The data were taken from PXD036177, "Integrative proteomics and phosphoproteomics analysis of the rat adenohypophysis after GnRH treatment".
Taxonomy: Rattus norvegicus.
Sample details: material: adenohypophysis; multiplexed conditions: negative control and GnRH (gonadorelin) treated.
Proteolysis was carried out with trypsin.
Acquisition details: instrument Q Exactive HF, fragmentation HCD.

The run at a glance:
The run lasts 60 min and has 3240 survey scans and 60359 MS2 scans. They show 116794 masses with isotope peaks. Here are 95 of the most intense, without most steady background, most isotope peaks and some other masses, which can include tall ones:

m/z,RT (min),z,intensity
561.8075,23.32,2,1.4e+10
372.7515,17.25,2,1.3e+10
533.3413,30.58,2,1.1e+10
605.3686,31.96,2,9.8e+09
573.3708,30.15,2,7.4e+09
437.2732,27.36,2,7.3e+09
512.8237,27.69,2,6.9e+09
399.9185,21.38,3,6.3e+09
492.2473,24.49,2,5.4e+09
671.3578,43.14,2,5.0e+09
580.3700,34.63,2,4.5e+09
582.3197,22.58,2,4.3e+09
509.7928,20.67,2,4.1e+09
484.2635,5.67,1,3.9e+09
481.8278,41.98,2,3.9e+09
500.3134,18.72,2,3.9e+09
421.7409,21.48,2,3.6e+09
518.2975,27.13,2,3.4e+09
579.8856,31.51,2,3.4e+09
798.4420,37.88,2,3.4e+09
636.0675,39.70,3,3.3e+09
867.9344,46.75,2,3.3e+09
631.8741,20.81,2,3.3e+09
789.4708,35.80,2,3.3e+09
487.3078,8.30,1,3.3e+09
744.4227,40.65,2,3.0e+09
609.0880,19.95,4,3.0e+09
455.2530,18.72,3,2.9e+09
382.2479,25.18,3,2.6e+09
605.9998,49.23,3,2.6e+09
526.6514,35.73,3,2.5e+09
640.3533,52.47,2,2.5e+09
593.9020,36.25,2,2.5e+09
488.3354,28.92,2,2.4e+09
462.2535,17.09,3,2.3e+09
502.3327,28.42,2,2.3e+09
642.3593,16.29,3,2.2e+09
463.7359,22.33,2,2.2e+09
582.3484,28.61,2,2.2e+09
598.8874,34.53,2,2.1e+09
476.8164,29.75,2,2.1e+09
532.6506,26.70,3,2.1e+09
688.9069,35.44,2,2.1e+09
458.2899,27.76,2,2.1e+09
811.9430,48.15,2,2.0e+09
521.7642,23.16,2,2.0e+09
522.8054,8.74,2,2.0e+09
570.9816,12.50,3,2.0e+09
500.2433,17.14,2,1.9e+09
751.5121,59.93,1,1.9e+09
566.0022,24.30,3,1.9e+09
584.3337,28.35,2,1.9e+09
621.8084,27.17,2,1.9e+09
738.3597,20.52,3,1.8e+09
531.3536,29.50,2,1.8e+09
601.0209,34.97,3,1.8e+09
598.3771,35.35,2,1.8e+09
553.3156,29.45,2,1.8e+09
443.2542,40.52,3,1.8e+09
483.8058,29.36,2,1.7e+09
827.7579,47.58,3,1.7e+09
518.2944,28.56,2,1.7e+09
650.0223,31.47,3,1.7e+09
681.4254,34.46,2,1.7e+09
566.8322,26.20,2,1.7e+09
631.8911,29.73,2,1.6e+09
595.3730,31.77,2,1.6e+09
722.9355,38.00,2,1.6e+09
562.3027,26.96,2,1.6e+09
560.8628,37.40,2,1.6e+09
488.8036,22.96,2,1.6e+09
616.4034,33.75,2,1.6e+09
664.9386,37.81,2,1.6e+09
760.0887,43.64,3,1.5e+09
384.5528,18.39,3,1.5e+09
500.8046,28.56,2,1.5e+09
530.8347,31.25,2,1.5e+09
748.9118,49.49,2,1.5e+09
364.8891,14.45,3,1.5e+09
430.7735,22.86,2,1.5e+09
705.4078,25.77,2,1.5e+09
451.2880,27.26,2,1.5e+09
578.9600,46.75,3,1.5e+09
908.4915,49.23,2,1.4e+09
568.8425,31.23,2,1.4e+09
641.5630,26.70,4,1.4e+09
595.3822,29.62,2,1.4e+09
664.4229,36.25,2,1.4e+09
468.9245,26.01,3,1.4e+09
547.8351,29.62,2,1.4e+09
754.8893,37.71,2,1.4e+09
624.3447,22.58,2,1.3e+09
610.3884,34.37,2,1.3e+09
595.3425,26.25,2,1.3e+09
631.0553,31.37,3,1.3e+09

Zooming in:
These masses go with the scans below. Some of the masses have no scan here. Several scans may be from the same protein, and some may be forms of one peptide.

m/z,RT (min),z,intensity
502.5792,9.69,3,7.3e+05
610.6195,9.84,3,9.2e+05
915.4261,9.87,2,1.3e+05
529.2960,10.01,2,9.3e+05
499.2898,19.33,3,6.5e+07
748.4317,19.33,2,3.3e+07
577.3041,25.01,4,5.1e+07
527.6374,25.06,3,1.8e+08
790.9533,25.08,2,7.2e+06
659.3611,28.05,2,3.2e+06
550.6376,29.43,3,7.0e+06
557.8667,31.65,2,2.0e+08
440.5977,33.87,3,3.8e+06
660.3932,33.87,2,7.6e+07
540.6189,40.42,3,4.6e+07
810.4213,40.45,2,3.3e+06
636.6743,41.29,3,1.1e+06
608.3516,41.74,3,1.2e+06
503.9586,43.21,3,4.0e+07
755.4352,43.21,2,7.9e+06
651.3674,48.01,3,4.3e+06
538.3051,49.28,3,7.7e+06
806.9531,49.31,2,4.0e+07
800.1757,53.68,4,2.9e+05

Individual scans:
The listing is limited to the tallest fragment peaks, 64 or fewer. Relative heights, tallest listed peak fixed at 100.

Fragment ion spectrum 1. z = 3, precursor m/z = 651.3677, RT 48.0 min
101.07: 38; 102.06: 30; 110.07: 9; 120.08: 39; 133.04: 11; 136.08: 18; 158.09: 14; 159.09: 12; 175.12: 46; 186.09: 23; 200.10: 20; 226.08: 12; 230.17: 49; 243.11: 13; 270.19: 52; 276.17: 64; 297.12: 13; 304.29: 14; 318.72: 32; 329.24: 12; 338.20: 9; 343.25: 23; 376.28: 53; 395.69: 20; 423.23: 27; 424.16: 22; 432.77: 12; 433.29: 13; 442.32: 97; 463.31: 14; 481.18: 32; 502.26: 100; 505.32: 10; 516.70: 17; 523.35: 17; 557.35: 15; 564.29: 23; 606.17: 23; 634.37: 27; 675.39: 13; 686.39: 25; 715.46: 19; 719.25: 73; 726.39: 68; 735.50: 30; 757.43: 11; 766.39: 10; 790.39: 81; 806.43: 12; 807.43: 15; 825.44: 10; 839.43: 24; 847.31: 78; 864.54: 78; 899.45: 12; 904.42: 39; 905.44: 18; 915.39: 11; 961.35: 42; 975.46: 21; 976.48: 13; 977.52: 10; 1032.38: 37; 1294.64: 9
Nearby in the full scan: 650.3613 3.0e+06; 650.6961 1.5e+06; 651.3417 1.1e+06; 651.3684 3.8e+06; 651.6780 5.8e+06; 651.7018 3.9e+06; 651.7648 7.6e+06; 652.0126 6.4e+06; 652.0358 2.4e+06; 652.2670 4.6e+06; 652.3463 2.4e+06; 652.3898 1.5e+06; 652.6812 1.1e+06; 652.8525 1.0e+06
Labelled peaks:
442.32	b2
790.39	y6
864.54	b6
230.17	whole tag
175.12	y1
904.42	y7
120.08	imm F
101.07	imm Q
735.50	b5
102.06	imm E
423.23	int PPVE
564.29	y4
343.25	b1
975.46	y8
395.69	y6++
158.09	y1-NH3
Peptide: [+229.1629]-LVPPVELANPENQFR, 99%

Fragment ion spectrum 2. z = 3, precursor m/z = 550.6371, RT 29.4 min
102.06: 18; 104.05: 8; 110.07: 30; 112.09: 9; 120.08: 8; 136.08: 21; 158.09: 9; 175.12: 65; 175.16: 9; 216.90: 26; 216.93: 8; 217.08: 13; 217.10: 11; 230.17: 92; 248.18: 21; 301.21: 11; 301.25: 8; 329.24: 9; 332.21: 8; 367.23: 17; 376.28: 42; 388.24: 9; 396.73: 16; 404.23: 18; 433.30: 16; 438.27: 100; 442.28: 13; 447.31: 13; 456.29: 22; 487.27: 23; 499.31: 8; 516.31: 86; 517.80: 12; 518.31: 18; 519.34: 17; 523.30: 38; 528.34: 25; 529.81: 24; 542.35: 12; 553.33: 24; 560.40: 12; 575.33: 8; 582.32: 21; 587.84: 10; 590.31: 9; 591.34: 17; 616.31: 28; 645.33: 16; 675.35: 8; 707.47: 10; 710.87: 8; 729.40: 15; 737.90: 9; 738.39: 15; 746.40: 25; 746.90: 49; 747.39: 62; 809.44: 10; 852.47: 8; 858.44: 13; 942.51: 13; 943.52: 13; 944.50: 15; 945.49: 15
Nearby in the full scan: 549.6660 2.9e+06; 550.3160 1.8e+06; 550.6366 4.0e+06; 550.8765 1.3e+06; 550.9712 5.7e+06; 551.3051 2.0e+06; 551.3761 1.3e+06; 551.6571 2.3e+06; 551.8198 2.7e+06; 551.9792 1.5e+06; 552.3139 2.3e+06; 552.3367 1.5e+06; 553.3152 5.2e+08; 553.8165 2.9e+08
Labelled peaks:
230.17	whole tag
175.12	y1
616.31	b4
487.27	b3
582.32	y7++
102.06	imm E
396.73	y4++
729.40	b5
738.39	b9++
858.44	b6
517.80	y6++
301.21	b1
158.09	y1-NH3
112.09	imm R-NH3
104.05	imm M
332.21	y3++
675.35	y9++
Peptide: [+229.1629]-AADELEEMK[+229.1629]R, 99%

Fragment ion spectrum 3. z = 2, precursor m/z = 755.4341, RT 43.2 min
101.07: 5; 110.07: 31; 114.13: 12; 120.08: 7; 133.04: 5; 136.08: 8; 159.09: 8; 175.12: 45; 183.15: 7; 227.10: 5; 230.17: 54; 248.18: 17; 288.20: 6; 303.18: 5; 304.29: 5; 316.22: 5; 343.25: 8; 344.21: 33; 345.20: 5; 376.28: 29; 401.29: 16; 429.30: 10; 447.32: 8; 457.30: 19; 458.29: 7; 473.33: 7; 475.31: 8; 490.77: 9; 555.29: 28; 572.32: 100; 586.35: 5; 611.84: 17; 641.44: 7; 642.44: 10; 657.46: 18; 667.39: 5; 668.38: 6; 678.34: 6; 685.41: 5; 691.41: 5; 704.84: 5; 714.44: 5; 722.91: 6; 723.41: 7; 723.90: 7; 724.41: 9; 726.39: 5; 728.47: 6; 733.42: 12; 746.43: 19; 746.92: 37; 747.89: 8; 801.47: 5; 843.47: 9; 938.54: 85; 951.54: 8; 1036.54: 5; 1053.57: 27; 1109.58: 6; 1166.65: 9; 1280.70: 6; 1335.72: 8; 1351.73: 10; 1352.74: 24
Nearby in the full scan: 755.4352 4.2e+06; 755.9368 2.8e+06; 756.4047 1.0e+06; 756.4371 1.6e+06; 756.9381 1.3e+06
Labelled peaks:
572.32	b3
938.54	y8
230.17	whole tag
175.12	y1
746.92	parent-NH3++
344.21	b1
110.07	imm H
555.29	b8++
1053.57	y9
746.43	parent-H2O++
457.30	b2
611.84	b9++
401.29	y3
429.30	a2
1166.65	y10
843.47	b6
490.77	b7++
668.38	b10++
1109.58	b8
288.20	y2
1036.54	y9-NH3
316.22	a1
667.39	y5
Peptide: [+229.1629]-NLN[+0.9840]GTLHELLR, 99%

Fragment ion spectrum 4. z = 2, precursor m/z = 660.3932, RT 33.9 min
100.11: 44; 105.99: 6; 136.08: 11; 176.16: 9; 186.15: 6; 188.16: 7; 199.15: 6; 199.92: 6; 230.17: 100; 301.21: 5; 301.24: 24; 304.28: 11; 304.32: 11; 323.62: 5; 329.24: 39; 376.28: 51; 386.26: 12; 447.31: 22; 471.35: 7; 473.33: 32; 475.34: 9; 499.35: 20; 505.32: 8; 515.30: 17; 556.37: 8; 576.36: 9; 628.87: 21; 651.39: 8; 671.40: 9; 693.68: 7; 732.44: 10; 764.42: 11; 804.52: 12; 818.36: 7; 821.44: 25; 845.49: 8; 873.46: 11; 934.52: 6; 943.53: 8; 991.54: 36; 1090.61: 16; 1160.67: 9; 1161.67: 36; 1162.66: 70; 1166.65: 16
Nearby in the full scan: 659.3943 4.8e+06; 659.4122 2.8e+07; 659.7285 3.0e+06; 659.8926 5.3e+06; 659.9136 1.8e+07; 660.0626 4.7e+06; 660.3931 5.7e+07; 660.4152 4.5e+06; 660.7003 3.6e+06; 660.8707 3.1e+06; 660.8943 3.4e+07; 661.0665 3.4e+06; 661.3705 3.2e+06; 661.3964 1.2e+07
Labelled peaks:
230.17	whole tag
376.28	y1
329.24	b1
991.54	y8
821.44	y6
301.24	a1
447.31	y2
499.35	b3
386.26	b2
764.42	y5
873.46	b7
576.36	y3
556.37	b4
651.39	parent-H2O++
471.35	a3
934.52	y7
Peptide: [+229.1629]-VGLGGMEAK[+229.1629], 99%

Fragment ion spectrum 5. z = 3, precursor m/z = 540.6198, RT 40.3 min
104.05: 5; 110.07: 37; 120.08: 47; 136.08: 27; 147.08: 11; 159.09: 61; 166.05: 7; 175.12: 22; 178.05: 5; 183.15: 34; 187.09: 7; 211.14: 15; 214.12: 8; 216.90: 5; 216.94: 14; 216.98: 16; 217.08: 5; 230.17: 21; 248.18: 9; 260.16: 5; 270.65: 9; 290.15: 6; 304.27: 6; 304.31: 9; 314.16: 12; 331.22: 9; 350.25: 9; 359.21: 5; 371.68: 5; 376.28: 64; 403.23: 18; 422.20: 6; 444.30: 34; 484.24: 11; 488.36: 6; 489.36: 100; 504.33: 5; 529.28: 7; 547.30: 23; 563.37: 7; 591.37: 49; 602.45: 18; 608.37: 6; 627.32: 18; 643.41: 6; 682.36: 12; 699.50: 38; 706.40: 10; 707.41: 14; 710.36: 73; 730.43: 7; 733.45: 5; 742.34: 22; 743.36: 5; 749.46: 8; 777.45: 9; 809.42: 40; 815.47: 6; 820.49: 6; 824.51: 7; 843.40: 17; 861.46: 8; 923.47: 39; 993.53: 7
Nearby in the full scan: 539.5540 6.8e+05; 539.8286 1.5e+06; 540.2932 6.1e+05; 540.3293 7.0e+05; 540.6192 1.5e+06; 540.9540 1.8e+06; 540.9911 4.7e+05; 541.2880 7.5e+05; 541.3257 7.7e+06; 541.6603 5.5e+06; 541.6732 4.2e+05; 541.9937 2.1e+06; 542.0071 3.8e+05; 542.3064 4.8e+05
Labelled peaks:
159.09	imm W
591.37	b3
120.08	imm F
110.07	imm H
444.30	b2
175.12	y1
742.34	y6
230.17	whole tag
627.32	y5
403.23	y3
843.40	y7
314.16	y5++
777.45	b4
270.65	y4++
331.22	b1
749.46	a4
993.53	b6
563.37	a3
290.15	y2
422.20	y7++
371.68	y6++
Peptide: [+229.1629]-TIFWTDSHLDR, 99%

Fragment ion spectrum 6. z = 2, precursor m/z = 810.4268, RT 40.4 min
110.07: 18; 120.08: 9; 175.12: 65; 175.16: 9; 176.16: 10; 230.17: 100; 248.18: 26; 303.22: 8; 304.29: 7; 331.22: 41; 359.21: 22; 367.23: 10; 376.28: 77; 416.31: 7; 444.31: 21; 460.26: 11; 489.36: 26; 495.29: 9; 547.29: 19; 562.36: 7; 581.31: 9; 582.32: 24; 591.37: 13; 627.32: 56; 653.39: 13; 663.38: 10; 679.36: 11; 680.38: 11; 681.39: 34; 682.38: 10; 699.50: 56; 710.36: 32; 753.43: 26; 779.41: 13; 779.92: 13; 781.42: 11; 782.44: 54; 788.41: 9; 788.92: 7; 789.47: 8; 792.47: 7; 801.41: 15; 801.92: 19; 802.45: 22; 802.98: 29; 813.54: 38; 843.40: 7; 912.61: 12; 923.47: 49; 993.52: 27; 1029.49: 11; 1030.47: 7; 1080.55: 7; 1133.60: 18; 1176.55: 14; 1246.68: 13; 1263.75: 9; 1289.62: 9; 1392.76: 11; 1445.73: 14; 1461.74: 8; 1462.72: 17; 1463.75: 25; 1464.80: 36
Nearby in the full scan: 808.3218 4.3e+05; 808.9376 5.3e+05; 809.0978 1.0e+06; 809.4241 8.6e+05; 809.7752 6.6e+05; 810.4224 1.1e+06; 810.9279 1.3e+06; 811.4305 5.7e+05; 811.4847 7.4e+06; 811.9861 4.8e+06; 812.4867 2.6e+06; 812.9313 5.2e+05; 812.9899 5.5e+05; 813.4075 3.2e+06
Same neutral mass as scan 5, at another charge and at about the same time. The peaks in common include that scan's b1, b2, b3, b6, y1, y5 and y7.
Labelled peaks:
230.17	whole tag
175.12	y1
627.32	y5
331.22	b1
993.52	b6
444.31	b2
801.92	parent-NH3++
110.07	imm H
801.41	parent-H2O++
1176.55	y9
1445.73	b10
591.37	b3
1029.49	y8
120.08	imm F
1289.62	y10
303.22	a1
416.31	a2
843.40	y7
1080.55	b7
Peptide: [+229.1629]-TIFWTDSHLDR, 99%

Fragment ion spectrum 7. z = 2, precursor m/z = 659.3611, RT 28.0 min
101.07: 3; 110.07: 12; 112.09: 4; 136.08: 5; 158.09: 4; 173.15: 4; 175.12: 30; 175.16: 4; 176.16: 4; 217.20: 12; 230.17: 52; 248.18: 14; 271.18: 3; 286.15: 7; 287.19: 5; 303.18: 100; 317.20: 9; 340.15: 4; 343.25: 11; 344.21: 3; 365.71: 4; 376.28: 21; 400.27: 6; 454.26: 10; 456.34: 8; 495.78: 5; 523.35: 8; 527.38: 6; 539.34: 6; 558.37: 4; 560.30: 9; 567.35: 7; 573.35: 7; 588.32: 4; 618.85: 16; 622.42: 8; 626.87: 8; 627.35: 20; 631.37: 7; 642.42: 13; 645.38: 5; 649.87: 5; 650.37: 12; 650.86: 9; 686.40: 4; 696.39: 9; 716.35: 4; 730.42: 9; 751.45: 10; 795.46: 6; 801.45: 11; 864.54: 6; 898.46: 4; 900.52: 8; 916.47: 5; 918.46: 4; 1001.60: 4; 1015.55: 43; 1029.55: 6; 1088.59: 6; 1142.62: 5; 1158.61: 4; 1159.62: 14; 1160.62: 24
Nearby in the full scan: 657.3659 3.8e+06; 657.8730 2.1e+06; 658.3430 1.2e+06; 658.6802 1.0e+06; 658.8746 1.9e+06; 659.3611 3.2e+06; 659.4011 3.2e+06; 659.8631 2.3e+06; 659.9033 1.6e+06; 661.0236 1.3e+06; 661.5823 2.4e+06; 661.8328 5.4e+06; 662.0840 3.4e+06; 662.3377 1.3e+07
Labelled peaks:
303.18	y2
230.17	whole tag
1015.55	b8
175.12	y1
801.45	b6
730.42	b5
650.86	parent-NH3++
560.30	b3
900.52	b7
286.15	y2-NH3
400.27	b2
287.19	b1
918.46	y8
158.09	y1-NH3
588.32	y5
112.09	imm R-NH3
101.07	imm Q
Peptide: [+229.1629]-GIC[+57.0215]VAAVDQR, 99%

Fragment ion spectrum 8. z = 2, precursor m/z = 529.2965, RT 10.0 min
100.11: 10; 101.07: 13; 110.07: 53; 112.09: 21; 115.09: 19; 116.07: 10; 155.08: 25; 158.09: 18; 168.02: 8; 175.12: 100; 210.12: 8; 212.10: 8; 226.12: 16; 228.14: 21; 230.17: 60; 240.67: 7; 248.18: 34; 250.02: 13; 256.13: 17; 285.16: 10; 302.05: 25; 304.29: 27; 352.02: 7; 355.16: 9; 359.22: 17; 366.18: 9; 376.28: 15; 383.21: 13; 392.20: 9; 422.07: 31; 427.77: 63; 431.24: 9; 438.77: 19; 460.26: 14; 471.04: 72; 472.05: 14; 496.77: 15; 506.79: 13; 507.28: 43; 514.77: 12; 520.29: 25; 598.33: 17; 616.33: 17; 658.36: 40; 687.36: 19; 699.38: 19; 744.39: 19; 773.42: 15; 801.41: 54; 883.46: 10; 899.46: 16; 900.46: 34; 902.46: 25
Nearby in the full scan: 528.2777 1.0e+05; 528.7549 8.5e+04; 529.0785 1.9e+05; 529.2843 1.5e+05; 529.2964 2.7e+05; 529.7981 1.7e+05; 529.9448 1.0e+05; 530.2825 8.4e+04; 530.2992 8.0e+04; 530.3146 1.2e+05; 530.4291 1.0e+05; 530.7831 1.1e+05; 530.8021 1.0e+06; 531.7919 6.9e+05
Labelled peaks:
175.12	y1
230.17	whole tag
658.36	b4
520.29	parent-H2O++
112.09	imm R-NH3
699.38	y6
158.09	y1-NH3
359.22	b1
598.33	y5
460.26	b2
101.07	imm Q
383.21	y3-NH3
Peptide: [+229.1629]-ETPTPQR, 90%

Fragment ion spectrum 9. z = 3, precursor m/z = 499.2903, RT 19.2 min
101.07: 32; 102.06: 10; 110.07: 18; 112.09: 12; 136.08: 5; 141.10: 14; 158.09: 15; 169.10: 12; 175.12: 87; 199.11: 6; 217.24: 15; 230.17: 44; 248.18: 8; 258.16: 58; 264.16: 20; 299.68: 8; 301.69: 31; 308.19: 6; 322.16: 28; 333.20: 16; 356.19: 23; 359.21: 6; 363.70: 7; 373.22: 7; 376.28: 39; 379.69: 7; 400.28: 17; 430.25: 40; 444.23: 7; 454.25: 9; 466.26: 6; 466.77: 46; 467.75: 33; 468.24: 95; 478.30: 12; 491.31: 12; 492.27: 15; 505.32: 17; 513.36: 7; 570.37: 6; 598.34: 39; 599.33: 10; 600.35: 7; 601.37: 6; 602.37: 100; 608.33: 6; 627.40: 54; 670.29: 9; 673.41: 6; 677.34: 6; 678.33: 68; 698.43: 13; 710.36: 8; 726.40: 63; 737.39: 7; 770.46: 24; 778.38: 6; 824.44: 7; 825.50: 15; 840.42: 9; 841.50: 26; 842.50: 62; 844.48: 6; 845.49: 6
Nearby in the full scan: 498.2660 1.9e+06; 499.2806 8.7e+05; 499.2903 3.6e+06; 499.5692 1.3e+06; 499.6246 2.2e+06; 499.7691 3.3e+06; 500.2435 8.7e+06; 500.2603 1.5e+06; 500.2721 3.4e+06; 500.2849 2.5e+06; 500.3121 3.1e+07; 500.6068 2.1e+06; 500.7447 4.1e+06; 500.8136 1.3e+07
Labelled peaks:
602.37	y3
726.40	b5
230.17	whole tag
430.25	b2
376.28	y1
598.34	b4
101.07	imm Q
301.69	y3++
770.46	y5
505.32	y2
102.06	imm E
359.21	b1
673.41	y4
Peptide: [+229.1629]-EAPAQPAPEK[+229.1629], 99%

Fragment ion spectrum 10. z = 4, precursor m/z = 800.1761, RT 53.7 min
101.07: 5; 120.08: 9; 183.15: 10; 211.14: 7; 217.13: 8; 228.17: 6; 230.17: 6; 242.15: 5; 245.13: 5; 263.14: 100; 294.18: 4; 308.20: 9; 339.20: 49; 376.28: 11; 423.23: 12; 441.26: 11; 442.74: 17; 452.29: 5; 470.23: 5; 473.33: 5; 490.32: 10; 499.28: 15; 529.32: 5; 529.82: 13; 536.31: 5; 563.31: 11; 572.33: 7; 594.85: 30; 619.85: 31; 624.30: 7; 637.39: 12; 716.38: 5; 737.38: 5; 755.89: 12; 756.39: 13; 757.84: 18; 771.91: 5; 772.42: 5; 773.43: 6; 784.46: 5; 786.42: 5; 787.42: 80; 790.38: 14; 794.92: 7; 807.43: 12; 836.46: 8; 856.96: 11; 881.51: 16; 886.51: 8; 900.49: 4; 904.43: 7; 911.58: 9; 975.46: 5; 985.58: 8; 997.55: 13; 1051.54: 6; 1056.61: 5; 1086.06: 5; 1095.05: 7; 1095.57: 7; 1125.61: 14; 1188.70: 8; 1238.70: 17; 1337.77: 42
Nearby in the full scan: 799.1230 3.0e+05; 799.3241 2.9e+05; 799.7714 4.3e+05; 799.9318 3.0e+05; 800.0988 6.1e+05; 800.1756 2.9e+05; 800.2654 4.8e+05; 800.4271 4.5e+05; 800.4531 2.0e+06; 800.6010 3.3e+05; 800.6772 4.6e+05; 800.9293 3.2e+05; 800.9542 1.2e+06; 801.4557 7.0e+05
Against scan 1, the neutral mass is about 1245.59 Da heavier. The peaks in common include scan 1's y6, y7 and y8.
Labelled peaks:
790.38	y6
756.39	y13++ isotope
755.89	y13++
120.08	imm F
985.58	b7
886.51	b6
904.43	y7
773.43	b5
230.17	whole tag
101.07	imm Q
975.46	y8
1056.61	b8
Peptide: [+229.1629]-EAIETIVAAM[+15.9949]SNLVPPVELANPENQFR, 90%

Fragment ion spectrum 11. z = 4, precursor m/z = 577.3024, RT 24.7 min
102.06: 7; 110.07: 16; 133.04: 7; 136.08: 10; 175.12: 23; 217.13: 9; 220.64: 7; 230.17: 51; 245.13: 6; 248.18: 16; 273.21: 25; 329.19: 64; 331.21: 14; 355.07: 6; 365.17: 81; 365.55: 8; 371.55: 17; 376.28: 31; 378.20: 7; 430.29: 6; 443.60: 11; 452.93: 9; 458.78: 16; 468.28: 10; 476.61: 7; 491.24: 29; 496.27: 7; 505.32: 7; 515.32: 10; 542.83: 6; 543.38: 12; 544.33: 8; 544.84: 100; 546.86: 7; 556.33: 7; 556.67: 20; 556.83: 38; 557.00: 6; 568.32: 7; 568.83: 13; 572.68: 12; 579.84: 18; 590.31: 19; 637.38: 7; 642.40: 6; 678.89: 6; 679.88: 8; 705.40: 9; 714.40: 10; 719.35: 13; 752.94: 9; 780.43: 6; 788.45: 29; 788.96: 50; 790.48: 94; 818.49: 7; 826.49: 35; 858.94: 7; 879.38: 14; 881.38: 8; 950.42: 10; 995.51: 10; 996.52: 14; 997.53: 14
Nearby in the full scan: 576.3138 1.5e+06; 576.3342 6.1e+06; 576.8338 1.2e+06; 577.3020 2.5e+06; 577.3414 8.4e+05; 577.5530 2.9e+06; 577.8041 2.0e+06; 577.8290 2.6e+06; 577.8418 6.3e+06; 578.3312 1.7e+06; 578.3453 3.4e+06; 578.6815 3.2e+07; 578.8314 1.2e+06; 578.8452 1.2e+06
Labelled peaks:
230.17	whole tag
556.83	b6++
491.24	y4
175.12	y1
590.31	y5
371.55	b6+++
110.07	imm H
879.38	y7
331.21	b1
719.35	y6
950.42	y8
468.28	b2
714.40	b9++
452.93	b8+++
705.40	b9-H2O++
133.04	imm C(cam)
102.06	imm E
476.61	b9+++
378.20	b5++
858.94	b11++
678.89	b8++
Peptide: [+229.1629]-THTGEK[+229.1629]PFAC[+57.0215]EVC[+57.0215]GVR, 99%

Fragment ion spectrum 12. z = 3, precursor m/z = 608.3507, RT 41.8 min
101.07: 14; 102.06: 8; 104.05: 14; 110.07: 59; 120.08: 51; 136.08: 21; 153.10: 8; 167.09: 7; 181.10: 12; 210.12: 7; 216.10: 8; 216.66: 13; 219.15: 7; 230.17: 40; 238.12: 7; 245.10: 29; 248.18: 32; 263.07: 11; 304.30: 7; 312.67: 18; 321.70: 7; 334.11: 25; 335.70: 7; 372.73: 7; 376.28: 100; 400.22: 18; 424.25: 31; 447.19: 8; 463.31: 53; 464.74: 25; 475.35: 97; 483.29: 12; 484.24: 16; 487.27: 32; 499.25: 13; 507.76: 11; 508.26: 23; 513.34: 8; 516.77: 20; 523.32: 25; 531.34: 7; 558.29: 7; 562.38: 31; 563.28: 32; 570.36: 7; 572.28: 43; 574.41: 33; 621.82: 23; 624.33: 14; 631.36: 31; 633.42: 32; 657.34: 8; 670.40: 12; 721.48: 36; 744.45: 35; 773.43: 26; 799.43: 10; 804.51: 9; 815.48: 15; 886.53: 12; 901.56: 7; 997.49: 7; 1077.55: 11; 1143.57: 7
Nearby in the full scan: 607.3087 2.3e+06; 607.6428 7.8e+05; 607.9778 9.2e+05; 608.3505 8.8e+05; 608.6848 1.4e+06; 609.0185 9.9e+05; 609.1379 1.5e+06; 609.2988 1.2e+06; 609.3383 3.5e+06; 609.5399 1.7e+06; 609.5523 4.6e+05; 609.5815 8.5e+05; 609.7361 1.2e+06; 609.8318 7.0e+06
Labelled peaks:
376.28	y1
463.31	y2
230.17	whole tag
744.45	b5
633.42	y4
631.36	b4
562.38	y3
334.11	int AM[+15.9949]D
815.48	b6
104.05	imm M
1077.55	b8
447.19	int IAM[+15.9949]D
Peptide: [+229.1629]-TNSVIAM[+15.9949]DLAVSK[+229.1629], 99%

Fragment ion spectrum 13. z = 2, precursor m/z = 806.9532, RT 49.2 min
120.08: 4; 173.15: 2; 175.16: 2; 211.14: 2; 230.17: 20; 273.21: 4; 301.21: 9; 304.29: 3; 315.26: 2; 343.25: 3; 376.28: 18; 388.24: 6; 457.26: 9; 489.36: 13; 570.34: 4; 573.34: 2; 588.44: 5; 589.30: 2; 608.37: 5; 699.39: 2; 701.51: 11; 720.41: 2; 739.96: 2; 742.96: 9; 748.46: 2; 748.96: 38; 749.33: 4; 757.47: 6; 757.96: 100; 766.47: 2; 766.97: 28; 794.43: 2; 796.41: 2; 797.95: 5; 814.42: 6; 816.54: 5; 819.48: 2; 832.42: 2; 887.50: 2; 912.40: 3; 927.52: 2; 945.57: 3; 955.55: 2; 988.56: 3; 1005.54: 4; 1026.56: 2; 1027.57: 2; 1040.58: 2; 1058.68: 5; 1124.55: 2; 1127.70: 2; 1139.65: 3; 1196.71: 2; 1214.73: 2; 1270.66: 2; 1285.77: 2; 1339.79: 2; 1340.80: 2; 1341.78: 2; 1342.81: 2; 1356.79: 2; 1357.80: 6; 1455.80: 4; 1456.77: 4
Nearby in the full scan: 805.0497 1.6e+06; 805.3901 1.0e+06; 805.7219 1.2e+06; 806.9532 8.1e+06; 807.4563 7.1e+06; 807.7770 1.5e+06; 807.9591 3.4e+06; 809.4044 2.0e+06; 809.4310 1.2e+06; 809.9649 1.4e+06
Labelled peaks:
230.17	whole tag
376.28	y1
608.37	y3
797.95	parent-H2O++
120.08	imm F
1005.54	b7
343.25	b1
573.34	b3
720.41	b4
794.43	y5
315.26	a1
819.48	b5
1270.66	y9
1040.58	y7
Peptide: [+229.1629]-LTEFVADMTK[+229.1629], 90%

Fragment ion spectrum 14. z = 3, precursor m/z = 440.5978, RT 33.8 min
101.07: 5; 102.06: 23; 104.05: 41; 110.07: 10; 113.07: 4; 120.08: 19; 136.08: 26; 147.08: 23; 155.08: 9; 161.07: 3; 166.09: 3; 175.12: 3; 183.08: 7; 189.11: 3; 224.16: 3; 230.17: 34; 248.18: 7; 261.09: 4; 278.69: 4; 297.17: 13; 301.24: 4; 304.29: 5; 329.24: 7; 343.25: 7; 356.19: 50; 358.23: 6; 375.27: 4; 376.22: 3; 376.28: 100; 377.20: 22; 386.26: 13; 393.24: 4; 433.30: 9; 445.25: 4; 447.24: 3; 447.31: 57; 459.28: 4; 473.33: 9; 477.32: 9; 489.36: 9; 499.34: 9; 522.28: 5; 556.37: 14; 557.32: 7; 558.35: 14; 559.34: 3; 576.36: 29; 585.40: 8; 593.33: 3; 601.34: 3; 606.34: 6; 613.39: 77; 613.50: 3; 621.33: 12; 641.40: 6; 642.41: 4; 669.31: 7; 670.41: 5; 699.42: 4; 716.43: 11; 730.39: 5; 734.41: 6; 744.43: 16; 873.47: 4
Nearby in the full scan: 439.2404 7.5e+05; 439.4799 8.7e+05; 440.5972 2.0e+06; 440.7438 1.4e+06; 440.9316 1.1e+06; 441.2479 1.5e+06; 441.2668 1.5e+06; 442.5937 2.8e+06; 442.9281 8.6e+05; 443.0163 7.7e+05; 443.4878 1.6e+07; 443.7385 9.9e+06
The same neutral mass as scan 4, in a different charge state and at about the same time. Shared peaks include that scan's b1, b2, b3, b4, b7, y1, y2 and y3.
Labelled peaks:
376.28	y1
613.39	b5
447.31	y2
104.05	imm M
230.17	whole tag
576.36	y3
102.06	imm E
744.43	b6
556.37	b4
558.35	y3-H2O
386.26	b2
716.43	a6
499.34	b3
585.40	a5
329.24	b1
301.24	a1
873.47	b7
261.09	int ME
224.16	y2++
Peptide: [+229.1629]-VGLGGMEAK[+229.1629], 99%

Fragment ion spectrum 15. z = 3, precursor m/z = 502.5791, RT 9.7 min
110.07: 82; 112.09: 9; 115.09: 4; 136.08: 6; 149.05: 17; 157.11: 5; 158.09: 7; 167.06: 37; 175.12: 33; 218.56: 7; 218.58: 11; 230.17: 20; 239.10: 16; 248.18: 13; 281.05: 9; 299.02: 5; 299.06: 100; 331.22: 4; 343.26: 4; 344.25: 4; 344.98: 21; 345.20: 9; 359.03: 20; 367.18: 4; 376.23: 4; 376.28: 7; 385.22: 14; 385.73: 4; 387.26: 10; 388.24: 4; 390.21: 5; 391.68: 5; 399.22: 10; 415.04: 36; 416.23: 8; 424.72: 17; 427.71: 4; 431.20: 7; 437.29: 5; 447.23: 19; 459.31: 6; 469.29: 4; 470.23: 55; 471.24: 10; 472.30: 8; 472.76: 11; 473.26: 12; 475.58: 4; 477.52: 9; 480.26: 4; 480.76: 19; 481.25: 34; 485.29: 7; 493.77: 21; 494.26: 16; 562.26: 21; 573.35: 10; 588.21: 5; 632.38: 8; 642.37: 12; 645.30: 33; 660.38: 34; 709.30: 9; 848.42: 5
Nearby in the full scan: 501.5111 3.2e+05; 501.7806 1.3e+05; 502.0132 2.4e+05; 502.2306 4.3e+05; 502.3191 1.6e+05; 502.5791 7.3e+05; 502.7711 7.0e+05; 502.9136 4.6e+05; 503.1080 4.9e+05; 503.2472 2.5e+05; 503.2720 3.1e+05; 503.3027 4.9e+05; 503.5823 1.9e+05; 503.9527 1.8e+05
Labelled peaks:
110.07	imm H
481.25	parent-CH4SO+++
660.38	b4
645.30	y6-CH4SO
175.12	y1
562.26	y5
230.17	whole tag
447.23	y4
642.37	b4-H2O
399.22	b5++
573.35	b3
709.30	y6
112.09	imm R-NH3
472.30	b2
632.38	a4
158.09	y1-NH3
390.21	y3
157.11	y1-H2O
343.26	b1
Peptide: [+229.1629]-IETSHM[+15.9949]DGTNR, 99%

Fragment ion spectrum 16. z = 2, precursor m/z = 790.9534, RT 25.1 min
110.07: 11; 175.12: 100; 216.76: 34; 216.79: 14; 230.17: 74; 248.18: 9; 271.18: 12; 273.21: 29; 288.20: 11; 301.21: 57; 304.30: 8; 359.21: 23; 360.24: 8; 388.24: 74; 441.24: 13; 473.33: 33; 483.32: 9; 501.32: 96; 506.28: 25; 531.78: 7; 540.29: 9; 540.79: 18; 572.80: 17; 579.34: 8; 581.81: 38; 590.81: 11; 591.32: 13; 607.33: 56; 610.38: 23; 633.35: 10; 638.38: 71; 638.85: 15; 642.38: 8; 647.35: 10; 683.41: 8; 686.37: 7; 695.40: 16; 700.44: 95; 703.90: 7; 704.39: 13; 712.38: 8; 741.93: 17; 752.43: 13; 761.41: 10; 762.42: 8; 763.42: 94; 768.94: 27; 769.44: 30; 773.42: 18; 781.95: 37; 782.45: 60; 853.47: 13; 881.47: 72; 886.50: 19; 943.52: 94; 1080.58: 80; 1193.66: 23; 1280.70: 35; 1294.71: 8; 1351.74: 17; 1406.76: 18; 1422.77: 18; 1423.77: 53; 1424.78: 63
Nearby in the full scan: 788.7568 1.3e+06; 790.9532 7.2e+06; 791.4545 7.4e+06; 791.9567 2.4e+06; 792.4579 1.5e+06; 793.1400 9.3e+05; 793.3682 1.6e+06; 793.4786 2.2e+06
Labelled peaks:
175.12	y1
501.32	b3
700.44	y6
943.52	y9
1080.58	y10
388.24	b2
230.17	whole tag
881.47	b7
638.38	b4
782.45	parent-H2O++ isotope
301.21	b1
581.81	b10-H2O++
781.95	parent-H2O++
1280.70	y12
473.33	a3
273.21	a1
1193.66	y11
610.38	a4
886.50	y8
540.79	y10++
695.40	b5
853.47	a7
441.24	b7++
752.43	b6
591.32	b10++ isotope
271.18	y2-NH3
110.07	imm H
590.81	b10++
288.20	y2
647.35	b11++
483.32	b3-H2O
540.29	b9++
360.24	a2
683.41	y6-NH3
531.78	y10-H2O++
703.90	b12++
Peptide: [+229.1629]-ASLHGGEPTTIIR, 99%

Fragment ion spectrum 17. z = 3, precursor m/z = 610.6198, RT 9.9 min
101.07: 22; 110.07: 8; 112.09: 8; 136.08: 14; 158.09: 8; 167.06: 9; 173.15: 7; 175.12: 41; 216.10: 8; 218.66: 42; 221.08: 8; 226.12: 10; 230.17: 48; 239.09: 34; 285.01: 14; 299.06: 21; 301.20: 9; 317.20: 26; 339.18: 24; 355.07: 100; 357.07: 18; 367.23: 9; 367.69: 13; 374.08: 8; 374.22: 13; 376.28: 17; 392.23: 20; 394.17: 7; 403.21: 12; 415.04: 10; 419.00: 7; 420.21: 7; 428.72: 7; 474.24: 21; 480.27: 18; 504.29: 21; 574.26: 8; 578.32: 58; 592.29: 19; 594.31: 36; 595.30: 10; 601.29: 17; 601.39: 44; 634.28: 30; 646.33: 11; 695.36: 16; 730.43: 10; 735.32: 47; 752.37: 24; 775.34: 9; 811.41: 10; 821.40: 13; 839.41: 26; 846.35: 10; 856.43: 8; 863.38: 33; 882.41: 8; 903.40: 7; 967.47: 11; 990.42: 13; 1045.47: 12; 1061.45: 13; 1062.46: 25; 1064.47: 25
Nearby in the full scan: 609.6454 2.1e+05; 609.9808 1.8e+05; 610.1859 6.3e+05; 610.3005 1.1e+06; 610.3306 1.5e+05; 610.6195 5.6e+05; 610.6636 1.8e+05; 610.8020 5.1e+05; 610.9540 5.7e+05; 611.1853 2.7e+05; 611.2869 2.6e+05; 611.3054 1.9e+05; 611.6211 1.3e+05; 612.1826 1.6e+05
Labelled peaks:
230.17	whole tag
735.32	y6
175.12	y1
594.31	b3
863.38	y7
634.28	y5
317.20	b1
839.41	b6
752.37	b5
101.07	imm Q
474.24	y4
480.27	b2
695.36	b4
136.08	imm Y
1061.45	y9-NH3
821.40	b6-H2O
403.21	y3
967.47	b7
846.35	y7-NH3
811.41	a6
158.09	y1-NH3
112.09	imm R-NH3
Peptide: [+229.1629]-SYNTGSQQTC[+57.0215]ANNR, 99%

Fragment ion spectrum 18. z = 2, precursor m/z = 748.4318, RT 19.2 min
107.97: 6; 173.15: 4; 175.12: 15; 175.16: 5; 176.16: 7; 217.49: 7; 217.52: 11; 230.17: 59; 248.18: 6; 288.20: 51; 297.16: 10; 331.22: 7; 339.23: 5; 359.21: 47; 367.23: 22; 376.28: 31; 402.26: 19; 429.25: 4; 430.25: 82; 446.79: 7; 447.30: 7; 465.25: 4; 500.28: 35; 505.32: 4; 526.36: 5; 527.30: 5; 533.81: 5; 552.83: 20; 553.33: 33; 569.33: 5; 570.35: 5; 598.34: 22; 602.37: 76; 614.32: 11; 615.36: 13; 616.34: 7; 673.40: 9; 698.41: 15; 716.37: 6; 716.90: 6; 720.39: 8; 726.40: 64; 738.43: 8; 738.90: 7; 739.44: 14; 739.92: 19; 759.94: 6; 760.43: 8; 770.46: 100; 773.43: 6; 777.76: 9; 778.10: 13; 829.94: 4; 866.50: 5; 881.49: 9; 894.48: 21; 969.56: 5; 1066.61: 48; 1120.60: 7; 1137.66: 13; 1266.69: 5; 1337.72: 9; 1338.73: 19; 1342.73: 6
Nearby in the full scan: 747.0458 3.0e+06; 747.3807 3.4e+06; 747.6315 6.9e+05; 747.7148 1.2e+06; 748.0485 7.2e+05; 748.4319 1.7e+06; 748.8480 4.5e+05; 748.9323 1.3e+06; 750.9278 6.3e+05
The same neutral mass as scan 9, at another charge and at about the same time. Recurring here: scan 9's b2, b4, b5, y1, y2, y3, y4 and y5.
Labelled peaks:
770.46	y5
430.25	b2
602.37	y3
726.40	b5
230.17	whole tag
1066.61	y8
359.21	b1
376.28	y1
598.34	b4
894.48	b7
739.92	parent-NH3++
402.26	a2
698.41	a5
1137.66	y9
297.16	int PAQ
673.40	y4
881.49	y6-NH3
331.22	a1
1120.60	b9
527.30	b3
569.33	y9++
866.50	a7
969.56	y7
570.35	a4
533.81	y8++
505.32	y2
465.25	int PAQPA
Peptide: [+229.1629]-EAPAQPAPEK[+229.1629], 99%

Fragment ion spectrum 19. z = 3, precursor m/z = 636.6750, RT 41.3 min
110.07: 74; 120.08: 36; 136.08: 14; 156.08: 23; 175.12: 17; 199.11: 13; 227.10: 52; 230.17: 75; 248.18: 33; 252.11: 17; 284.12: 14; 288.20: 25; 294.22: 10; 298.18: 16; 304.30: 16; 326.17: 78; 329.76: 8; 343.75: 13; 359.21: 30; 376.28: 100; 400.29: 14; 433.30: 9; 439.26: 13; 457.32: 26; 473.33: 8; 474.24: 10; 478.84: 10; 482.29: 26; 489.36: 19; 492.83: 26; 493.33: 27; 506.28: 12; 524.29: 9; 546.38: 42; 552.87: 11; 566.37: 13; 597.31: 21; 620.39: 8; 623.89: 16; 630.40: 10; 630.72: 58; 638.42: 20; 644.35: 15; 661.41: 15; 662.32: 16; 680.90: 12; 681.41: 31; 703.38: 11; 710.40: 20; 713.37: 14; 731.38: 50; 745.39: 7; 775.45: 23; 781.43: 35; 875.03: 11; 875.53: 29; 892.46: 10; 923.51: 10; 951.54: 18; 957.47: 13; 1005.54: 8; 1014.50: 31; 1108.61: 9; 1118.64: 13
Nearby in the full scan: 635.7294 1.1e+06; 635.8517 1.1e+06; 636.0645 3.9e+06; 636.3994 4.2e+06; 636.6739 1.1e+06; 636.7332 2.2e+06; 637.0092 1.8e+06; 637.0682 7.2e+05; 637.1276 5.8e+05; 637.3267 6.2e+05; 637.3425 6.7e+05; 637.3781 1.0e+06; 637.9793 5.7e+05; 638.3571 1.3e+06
Labelled peaks:
230.17	whole tag
110.07	imm H
731.38	b5
781.43	y7
1014.50	b8
359.21	b1
482.29	y4
597.31	y5
710.40	y6
951.54	y9
175.12	y1
644.35	b4
713.37	b5-H2O
284.12	int PEG
957.47	b7
474.24	b2
Peptide: [+229.1629]-Q[+0.9840]DLGSPEGIALDHLGR, 99%

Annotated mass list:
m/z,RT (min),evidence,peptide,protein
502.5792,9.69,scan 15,[+229.1629]-IETSHM[+15.9949]DGTNR,Nid1
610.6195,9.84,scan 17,[+229.1629]-SYNTGSQQTC[+57.0215]ANNR,Nid1
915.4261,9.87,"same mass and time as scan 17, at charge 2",[+229.1629]-SYNTGSQQTC[+57.0215]ANNR,Nid1
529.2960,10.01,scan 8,[+229.1629]-ETPTPQR,Bptf
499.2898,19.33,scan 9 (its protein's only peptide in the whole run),[+229.1629]-EAPAQPAPEK[+229.1629],Sf3a2 (rests on one peptide)
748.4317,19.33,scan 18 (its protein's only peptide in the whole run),[+229.1629]-EAPAQPAPEK[+229.1629],Sf3a2 (rests on one peptide)
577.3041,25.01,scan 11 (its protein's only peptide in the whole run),[+229.1629]-THTGEK[+229.1629]PFAC[+57.0215]EVC[+57.0215]GVR,Zbtb7b (rests on one peptide)
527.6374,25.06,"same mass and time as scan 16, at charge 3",[+229.1629]-ASLHGGEPTTIIR,Nid1
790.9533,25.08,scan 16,[+229.1629]-ASLHGGEPTTIIR,Nid1
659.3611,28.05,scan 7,[+229.1629]-GIC[+57.0215]VAAVDQR,Nid1
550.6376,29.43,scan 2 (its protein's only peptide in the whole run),[+229.1629]-AADELEEMK[+229.1629]R,Tceal1 (rests on one peptide)
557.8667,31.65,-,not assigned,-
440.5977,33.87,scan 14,[+229.1629]-VGLGGMEAK[+229.1629],Aldh18a1
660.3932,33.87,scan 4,[+229.1629]-VGLGGMEAK[+229.1629],Aldh18a1
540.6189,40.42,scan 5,[+229.1629]-TIFWTDSHLDR,Nid1
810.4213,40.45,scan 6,[+229.1629]-TIFWTDSHLDR,Nid1
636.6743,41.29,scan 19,[+229.1629]-Q[+0.9840]DLGSPEGIALDHLGR,Nid1
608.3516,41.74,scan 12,[+229.1629]-TNSVIAM[+15.9949]DLAVSK[+229.1629],Nid1
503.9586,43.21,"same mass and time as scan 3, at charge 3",[+229.1629]-NLN[+0.9840]GTLHELLR,Aldh18a1
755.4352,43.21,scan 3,[+229.1629]-NLN[+0.9840]GTLHELLR,Aldh18a1
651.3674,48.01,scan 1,[+229.1629]-LVPPVELANPENQFR,Gnas
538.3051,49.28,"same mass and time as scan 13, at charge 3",[+229.1629]-LTEFVADMTK[+229.1629],Bptf
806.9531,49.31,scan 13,[+229.1629]-LTEFVADMTK[+229.1629],Bptf
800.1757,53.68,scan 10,[+229.1629]-EAIETIVAAM[+15.9949]SNLVPPVELANPENQFR,Gnas

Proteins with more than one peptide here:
- Scans 1 and 10: 2 peptides of Guanine nucleotide-binding protein G(s) subunit alpha isoforms short (Gnas, P63095). These scans cover residues 101-127 of its 394 residues.
- Scans 3, 4 and 14: 2 peptides of Delta-1-pyrroline-5-carboxylate synthase (Aldh18a1, A0A8I6AAN3). These scans cover residues 202-212 and 303-311 of its 795 residues.
- Scans 5, 6, 7, 12, 15, 16, 17 and 19: 7 peptides of Nidogen 1 (Nid1, F1LM84). These scans cover residues 380-393, 747-756, 1004-1043, 1089-1099 and 1169-1181 of its 1246 residues.
- Scans 8 and 13: 2 peptides of Bromodomain PHD finger transcription factor (Bptf, A0A8I5ZVH2). These scans cover residues 1990-1996 and 3054-3063 of its 3111 residues.